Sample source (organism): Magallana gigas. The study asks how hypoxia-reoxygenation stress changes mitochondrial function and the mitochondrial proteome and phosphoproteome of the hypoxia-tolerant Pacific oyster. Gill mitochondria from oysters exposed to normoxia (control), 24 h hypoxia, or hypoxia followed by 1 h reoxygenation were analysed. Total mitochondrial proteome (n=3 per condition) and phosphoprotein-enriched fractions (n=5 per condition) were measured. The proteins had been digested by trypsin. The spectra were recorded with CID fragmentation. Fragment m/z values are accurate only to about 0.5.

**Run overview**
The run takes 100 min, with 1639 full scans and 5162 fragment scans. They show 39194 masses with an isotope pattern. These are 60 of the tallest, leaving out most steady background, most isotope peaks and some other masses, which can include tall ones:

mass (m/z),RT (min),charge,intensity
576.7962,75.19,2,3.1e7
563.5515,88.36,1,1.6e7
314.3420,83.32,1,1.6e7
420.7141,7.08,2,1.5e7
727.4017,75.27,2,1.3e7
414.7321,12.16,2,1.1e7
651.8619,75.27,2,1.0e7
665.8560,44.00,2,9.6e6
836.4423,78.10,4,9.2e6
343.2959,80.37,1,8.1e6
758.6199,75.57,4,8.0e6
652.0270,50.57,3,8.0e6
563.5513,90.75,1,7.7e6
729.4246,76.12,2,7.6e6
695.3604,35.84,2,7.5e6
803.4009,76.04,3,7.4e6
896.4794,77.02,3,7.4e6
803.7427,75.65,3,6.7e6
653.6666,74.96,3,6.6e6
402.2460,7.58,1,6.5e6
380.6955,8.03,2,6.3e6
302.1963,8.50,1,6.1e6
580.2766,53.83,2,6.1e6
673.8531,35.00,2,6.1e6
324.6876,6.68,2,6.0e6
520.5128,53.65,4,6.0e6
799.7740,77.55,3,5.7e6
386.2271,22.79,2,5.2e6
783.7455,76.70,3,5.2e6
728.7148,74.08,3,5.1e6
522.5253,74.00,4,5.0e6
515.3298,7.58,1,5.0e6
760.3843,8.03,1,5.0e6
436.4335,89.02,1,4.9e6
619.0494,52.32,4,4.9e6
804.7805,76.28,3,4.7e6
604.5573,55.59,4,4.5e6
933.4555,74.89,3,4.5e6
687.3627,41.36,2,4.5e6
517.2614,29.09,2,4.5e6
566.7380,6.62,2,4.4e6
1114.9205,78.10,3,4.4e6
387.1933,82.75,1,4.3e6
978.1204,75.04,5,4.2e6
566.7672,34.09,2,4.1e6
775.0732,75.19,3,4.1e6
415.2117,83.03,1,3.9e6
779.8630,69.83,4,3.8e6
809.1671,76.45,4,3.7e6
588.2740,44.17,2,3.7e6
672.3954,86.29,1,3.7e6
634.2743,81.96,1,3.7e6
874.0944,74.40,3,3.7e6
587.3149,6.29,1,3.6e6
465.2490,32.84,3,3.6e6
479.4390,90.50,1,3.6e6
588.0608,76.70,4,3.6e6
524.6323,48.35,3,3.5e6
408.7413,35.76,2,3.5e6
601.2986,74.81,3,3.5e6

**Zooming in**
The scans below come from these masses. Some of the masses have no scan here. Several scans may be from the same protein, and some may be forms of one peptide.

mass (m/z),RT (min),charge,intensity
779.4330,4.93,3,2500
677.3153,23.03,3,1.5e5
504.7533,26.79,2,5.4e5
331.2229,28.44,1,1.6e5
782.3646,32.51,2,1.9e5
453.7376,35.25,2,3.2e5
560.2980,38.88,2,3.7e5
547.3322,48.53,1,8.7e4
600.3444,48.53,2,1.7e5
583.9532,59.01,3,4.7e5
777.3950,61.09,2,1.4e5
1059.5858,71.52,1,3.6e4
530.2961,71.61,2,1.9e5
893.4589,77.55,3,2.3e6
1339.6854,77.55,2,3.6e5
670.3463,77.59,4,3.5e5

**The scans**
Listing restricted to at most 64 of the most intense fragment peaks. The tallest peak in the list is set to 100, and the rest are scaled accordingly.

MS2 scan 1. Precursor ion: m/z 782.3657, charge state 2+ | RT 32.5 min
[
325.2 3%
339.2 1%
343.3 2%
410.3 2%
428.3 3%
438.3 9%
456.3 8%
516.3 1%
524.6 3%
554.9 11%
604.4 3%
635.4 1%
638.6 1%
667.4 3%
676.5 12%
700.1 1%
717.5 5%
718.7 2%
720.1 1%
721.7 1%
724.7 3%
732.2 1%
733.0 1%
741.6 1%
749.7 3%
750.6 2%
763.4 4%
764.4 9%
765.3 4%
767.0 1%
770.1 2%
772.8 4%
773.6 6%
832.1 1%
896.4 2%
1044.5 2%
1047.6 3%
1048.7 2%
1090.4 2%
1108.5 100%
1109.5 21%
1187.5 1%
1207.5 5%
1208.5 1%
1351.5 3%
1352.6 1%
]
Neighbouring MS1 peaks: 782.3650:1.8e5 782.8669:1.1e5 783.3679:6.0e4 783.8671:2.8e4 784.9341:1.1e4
Candidates:
1. VIGSVPDM[Oxidation]DAADTEK [99%]
Protein: Succinate-semialdehyde dehydrogenase, mitochondrial (CGI_10008392, K1PV02, Magallana gigas)
Matched peaks: y10 = 1108.5; y10++ = 554.9; y11 = 1207.5; y11++ = 604.4; y13 = 1351.5; y13++ = 676.5; b5 = 456.3; y13-H2O++ = 667.4; b4-H2O = 339.2; b5-H2O = 438.3; a5 = 428.3; precursor-H2O++ = 773.6; y10 iso1 = 1109.5; y11 iso1 = 1208.5; y13 iso1 = 1352.6

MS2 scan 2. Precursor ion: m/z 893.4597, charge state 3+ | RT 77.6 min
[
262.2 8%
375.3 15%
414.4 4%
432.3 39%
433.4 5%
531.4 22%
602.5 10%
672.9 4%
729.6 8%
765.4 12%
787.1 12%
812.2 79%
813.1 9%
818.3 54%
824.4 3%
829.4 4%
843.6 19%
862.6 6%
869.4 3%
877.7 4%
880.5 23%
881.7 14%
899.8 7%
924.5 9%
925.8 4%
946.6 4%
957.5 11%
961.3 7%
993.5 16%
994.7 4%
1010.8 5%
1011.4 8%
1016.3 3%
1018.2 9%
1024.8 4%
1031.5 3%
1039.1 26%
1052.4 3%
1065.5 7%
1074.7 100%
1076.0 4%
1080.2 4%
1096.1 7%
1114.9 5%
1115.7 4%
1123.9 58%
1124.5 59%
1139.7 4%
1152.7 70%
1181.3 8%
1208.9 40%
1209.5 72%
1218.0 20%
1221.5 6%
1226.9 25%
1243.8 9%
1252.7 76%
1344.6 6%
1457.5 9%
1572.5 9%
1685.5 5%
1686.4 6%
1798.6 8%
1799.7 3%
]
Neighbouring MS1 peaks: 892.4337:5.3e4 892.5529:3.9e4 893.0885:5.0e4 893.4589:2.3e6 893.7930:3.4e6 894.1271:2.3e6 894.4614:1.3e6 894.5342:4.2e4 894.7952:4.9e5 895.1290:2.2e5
Candidates:
1. ILPEGEGEVQEYIDIIDYAVGLSR [99%]
Protein: aldehyde dehydrogenase (NAD(+)) (A0A8W8HYG4, Magallana gigas)
Matched peaks: y2 = 262.2; y3 = 375.3; y4 = 432.3; y5 = 531.4; y6 = 602.5; y7 = 765.4; y8 = 880.5; y9 = 993.5; y22++ = 1226.9; b9 = 924.5; b10 = 1052.4; b12 = 1344.6; b12++ = 672.9; b13++ = 729.6; b14++ = 787.1; b15++ = 843.6; b17++ = 957.5; b18++ = 1039.1; b19++ = 1074.7; b20++ = 1124.5; b21++ = 1152.7; b22++ = 1209.5; b23++ = 1252.7; y4-H2O = 414.4; y8-H2O = 862.6; b19-H2O++ = 1065.5; b23-H2O++ = 1243.8; y22-H2O++ or y22-NH3++ = 1218.0; y4 iso1 = 433.4; y8 iso1 = 881.7; y9 iso1 = 994.7

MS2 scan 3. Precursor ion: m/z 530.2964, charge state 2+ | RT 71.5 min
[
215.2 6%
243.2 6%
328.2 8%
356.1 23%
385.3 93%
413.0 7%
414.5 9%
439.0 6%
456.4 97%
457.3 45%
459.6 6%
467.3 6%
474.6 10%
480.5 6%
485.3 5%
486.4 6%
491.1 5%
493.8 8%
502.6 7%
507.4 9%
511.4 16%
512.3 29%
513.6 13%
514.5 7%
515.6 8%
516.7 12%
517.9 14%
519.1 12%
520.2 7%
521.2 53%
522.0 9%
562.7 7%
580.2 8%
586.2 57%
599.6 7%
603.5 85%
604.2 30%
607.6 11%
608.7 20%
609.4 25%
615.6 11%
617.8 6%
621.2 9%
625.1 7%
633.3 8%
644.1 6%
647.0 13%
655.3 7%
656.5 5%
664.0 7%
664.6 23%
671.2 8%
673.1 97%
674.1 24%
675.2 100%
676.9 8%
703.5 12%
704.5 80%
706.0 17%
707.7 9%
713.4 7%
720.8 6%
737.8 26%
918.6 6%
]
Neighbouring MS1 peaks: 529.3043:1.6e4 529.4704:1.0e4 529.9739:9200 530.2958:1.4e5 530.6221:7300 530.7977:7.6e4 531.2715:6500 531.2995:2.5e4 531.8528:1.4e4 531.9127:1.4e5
Candidates:
1. [Acetyl]-VDVTFAPLR [99%]
Protein: PRA1 family protein (CGI_10011950, K1Q8N8, Magallana gigas)
Matched peaks: y3 = 385.3; y4 = 456.4; y5 = 603.5; y6 = 704.5; y8 = 918.6; b3 = 356.1; b5 = 604.2; b6 = 675.2; a3 = 328.2; precursor-H2O++ = 521.2

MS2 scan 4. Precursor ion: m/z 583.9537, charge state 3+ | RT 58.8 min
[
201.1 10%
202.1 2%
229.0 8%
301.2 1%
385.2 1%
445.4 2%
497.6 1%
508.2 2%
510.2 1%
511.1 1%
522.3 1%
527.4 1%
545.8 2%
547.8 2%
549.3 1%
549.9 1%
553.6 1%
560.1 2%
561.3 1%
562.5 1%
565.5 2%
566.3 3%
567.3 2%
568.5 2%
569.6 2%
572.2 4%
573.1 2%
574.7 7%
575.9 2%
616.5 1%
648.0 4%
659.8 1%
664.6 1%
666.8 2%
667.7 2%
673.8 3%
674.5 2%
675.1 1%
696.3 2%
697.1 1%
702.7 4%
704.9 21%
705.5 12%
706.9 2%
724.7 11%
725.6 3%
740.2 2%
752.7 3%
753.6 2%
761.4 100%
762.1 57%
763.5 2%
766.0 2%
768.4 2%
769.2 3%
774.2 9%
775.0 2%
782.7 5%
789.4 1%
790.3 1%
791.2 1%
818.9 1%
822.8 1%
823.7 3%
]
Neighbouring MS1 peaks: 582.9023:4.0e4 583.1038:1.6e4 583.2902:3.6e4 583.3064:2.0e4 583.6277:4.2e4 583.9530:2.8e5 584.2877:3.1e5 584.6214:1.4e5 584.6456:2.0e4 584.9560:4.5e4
Candidates:
1. DIINEATFQGFHTEK [90%]
Protein: Cytochrome c oxidase subunit 3 (A0A8W9BFU3, Magallana gigas)
Matched peaks: y11++ = 648.0; y12++ = 704.9; y13++ = 761.4; b2 = 229.0; a2 = 201.1

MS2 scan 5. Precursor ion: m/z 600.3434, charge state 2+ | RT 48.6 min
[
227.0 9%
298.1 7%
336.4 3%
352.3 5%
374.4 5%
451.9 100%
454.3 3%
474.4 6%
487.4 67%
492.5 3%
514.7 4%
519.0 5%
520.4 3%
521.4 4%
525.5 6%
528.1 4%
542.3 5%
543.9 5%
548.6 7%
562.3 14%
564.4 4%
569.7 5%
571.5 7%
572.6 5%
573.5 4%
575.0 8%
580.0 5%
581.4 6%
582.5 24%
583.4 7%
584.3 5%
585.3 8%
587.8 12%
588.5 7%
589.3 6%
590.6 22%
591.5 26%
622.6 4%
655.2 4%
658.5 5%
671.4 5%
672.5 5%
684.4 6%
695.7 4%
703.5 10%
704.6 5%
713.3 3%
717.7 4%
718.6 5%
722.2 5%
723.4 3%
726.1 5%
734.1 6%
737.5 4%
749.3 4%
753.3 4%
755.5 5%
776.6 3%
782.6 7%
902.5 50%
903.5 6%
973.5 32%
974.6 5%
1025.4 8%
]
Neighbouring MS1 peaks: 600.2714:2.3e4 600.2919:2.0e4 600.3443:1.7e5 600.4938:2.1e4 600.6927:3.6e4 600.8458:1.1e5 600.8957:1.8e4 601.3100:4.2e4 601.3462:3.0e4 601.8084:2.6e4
Candidates:
1. ILAPM[Oxidation]LAEAVR [99%]
Protein: Trifunctional enzyme subunit alpha, mitochondrial (CGI_10023439, K1QSX8, Magallana gigas)
Matched peaks: y4 = 474.4; y6 = 658.5; y8 = 902.5; y8++ = 451.9; y9 = 973.5; y9++ = 487.4; b2 = 227.0; b3 = 298.1; b5 = 542.3; b6 = 655.2; b10 = 1025.4; precursor-H2O++ = 591.5; y8 iso1 = 903.5; y9 iso1 = 974.6

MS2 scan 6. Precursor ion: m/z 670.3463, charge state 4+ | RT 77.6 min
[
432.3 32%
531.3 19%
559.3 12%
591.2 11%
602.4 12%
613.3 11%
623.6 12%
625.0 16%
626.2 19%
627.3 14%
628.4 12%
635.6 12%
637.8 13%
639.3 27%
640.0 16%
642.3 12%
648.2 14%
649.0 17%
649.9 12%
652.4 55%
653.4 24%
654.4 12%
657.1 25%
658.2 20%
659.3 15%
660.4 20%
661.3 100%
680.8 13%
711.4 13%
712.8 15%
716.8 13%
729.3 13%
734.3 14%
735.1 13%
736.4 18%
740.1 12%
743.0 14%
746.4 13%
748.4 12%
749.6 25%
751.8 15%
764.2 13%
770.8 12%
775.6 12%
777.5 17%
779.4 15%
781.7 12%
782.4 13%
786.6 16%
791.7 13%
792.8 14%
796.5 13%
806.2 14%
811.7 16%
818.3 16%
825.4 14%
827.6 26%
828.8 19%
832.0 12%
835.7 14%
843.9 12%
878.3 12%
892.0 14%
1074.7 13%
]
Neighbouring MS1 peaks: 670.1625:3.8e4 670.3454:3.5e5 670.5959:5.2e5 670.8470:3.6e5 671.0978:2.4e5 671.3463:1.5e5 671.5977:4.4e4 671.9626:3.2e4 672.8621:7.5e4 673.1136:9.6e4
The same neutral mass as scan 2, at another charge and at about the same time. Recurring here: that scan's b19++, y4, y5 and y6.
Candidates:
1. ILPEGEGEVQEYIDIIDYAVGLSR [90%]
Protein: aldehyde dehydrogenase (NAD(+)) (A0A8W8HYG4, Magallana gigas)
Matched peaks: y4 = 432.3; y5 = 531.3; y6 = 602.4; y13++ = 749.6; b6 = 639.3; b8 = 825.4; b19++ = 1074.7

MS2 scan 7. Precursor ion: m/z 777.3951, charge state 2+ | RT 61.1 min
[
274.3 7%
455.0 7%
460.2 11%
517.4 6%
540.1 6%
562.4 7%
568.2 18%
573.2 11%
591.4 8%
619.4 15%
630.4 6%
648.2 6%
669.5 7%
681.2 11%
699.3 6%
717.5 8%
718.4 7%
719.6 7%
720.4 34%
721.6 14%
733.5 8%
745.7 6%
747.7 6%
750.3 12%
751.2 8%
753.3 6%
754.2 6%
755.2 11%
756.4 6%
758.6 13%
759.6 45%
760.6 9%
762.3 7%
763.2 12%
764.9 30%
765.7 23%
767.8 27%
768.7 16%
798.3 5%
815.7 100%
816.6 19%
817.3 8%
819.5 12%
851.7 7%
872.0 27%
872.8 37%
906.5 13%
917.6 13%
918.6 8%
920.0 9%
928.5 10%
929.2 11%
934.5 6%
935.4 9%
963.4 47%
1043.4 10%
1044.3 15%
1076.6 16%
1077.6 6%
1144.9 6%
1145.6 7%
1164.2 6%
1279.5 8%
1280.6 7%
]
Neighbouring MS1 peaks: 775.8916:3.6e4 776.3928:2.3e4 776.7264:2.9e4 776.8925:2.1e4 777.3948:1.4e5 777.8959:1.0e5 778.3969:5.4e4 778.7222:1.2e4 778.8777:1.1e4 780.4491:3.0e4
Candidates: not identified

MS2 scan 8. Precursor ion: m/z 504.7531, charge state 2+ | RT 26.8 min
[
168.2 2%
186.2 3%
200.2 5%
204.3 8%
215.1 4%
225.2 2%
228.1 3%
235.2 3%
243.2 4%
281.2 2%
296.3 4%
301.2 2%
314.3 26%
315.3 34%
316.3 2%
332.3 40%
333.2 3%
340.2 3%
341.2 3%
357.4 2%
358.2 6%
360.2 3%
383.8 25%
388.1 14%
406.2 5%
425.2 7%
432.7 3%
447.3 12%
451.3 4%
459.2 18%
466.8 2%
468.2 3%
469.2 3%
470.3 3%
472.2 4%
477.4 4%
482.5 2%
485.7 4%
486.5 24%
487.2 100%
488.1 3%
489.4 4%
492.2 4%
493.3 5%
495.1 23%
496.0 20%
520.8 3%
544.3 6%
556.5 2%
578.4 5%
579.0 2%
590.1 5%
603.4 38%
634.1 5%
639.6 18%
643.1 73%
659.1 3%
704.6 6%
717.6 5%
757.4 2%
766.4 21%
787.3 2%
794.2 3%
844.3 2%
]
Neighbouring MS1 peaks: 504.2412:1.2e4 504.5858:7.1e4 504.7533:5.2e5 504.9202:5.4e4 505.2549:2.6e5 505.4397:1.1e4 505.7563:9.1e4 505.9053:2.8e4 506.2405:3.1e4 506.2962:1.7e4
Candidates:
1. ELYVGDQGK [99%]
Protein: G patch domain-containing protein 1 (A0A8W8JXI4, Magallana gigas)
Matched peaks: y2 = 204.3; y3 = 332.3; y4 = 447.3; y6 = 603.4; y7 = 766.4; y7++ = 383.8; b2 = 243.2; b3 = 406.2; y2-H2O = 186.2; y3-H2O = 314.3; y3-NH3 = 315.3; b2-H2O = 225.2; b3-H2O = 388.1; b5-H2O = 544.3; b7-H2O = 787.3

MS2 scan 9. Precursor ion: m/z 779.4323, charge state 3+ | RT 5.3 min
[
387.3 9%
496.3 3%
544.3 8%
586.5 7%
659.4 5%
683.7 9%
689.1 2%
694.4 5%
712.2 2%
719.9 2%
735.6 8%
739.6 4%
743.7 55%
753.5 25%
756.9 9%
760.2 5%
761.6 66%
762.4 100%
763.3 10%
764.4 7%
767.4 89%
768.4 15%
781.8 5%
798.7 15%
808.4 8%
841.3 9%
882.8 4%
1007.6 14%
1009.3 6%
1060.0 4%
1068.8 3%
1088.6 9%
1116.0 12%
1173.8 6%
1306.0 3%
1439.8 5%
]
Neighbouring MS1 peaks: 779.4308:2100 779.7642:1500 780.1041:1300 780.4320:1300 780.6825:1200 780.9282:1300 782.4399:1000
Candidates: unidentified

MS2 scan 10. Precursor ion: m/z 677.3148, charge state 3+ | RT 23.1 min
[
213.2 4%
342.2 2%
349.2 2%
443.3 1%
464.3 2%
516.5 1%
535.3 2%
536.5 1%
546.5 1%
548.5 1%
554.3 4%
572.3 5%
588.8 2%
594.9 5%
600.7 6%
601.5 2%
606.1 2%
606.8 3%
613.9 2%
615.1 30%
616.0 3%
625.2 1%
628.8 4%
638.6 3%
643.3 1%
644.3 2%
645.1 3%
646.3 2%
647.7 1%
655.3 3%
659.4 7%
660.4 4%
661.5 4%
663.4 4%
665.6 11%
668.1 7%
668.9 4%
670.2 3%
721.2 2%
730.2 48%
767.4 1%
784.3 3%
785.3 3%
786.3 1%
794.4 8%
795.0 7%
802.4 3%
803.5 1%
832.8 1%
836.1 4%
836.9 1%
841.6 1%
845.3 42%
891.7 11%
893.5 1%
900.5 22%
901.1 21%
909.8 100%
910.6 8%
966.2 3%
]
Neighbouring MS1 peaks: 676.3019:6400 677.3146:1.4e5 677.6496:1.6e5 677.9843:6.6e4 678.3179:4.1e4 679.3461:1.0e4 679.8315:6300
Candidates:
1. VIETETEPTHTEQADSSR [99%]
Protein: Hydrocephalus-inducing-like protein (CGI_10023182, K1QL99, Magallana gigas)
Matched peaks: y3 = 349.2; y4 = 464.3; y5 = 535.3; y6 = 663.4; y11++ = 615.1; y13++ = 730.2; y14++ = 794.4; y15++ = 845.3; y16++ = 909.8; y17++ = 966.2; b2 = 213.2; b5 = 572.3; b7 = 802.4; y16-H2O++ = 900.5; b5-H2O = 554.3; b7 iso1 = 803.5

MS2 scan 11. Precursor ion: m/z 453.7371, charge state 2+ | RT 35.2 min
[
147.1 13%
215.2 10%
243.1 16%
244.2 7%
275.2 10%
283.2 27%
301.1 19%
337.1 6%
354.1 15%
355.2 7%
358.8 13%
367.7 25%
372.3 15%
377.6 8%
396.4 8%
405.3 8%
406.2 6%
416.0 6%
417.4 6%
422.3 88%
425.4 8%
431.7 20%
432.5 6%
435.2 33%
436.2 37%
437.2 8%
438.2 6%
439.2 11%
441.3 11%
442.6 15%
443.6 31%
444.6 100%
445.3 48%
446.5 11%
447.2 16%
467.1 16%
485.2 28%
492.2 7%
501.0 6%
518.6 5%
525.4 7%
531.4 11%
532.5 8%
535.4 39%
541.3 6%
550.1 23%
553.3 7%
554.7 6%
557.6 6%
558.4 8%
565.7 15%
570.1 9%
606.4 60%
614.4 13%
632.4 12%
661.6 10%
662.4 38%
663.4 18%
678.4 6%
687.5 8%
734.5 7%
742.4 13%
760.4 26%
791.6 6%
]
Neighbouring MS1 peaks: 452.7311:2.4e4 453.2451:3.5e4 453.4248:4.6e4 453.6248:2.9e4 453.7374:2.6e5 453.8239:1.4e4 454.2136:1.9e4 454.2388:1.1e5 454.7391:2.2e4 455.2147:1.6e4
Candidates:
1. N[Deamidated]GQALFQK [99%]
Protein: Trifunctional enzyme subunit alpha, mitochondrial (CGI_10023439, K1QSX8, Magallana gigas)
Matched peaks: y1 = 147.1; y2 = 275.2; y3 = 422.3; y4 = 535.4; y5 = 606.4; y6 = 734.5; y6++ = 367.7; y7 = 791.6; y7++ = 396.4; b3 = 301.1; b4 = 372.3; b5 = 485.2; b6 = 632.4; b7 = 760.4; y3-NH3 = 405.3; b3-H2O = 283.2; b6-H2O = 614.4; b7-H2O = 742.4; precursor-H2O++ = 444.6

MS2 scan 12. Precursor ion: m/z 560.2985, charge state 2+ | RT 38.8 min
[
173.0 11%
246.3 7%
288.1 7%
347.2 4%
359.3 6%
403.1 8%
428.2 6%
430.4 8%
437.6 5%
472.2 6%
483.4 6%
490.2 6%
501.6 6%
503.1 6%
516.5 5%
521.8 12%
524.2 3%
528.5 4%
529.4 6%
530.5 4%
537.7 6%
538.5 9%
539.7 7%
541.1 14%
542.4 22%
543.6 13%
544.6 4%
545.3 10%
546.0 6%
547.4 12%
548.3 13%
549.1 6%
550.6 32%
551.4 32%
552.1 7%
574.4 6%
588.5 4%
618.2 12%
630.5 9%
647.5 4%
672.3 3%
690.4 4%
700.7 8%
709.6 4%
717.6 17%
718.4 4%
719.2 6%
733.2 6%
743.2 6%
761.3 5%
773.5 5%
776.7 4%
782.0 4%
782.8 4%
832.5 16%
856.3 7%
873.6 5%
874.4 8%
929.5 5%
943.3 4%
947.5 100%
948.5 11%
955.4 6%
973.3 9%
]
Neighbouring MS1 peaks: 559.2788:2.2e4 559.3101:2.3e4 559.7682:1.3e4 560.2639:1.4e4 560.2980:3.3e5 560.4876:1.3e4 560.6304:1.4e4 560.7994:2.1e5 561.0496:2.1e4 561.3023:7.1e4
Candidates:
1. TADDSSLALVK [99%]
Protein: Dolichyl-diphosphooligosaccharide--protein glycosyltransferase 48 kDa subunit (A0A8W8K5P7, Magallana gigas)
Matched peaks: y2 = 246.3; y4 = 430.4; y6 = 630.5; y7 = 717.6; y8 = 832.5; y9 = 947.5; b2 = 173.0; b3 = 288.1; b4 = 403.1; b5 = 490.2; b7 = 690.4; b8 = 761.3; b9 = 874.4; b10 = 973.3; y9-H2O = 929.5; b5-H2O = 472.2; b7-H2O = 672.3; b9-H2O = 856.3; b10-H2O = 955.4; precursor-H2O++ = 551.4; y7 iso1 = 718.4; y9 iso1 = 948.5

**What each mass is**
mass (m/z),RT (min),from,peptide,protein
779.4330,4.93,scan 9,no label,-
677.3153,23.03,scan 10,VIETETEPTHTEQADSSR,Hydrocephalus-inducing-like protein (K1QL99)
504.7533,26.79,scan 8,ELYVGDQGK,G patch domain-containing protein 1 (A0A8W8JXI4)
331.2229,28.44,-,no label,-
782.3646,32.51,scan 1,VIGSVPDM[Oxidation]DAADTEK,"Succinate-semialdehyde dehydrogenase, mitochondrial (K1PV02)"
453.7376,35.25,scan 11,N[Deamidated]GQALFQK,"Trifunctional enzyme subunit alpha, mitochondrial (K1QSX8)"
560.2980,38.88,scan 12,TADDSSLALVK,Dolichyl-diphosphooligosaccharide--protein glycosyltransferase 48 kDa subunit (A0A8W8K5P7)
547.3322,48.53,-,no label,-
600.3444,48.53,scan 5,ILAPM[Oxidation]LAEAVR,"Trifunctional enzyme subunit alpha, mitochondrial (K1QSX8)"
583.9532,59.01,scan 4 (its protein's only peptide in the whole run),DIINEATFQGFHTEK,Cytochrome c oxidase subunit 3 (A0A8W9BFU3) (rests on one peptide)
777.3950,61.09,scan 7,no label,-
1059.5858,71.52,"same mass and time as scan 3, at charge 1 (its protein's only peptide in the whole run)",[Acetyl]-VDVTFAPLR,PRA1 family protein (K1Q8N8) (rests on one peptide)
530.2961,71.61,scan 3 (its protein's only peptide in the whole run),[Acetyl]-VDVTFAPLR,PRA1 family protein (K1Q8N8) (rests on one peptide)
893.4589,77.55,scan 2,ILPEGEGEVQEYIDIIDYAVGLSR,aldehyde dehydrogenase (NAD(+)) (A0A8W8HYG4)
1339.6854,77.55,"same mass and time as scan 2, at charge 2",ILPEGEGEVQEYIDIIDYAVGLSR,aldehyde dehydrogenase (NAD(+)) (A0A8W8HYG4)
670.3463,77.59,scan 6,ILPEGEGEVQEYIDIIDYAVGLSR,aldehyde dehydrogenase (NAD(+)) (A0A8W8HYG4)

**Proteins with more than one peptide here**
- Scans 5 and 11: 2 peptides of Trifunctional enzyme subunit alpha, mitochondrial (CGI_10023439, K1QSX8, Magallana gigas). These scans cover residues 1498-1505 and 1926-1936 of its 2143 residues.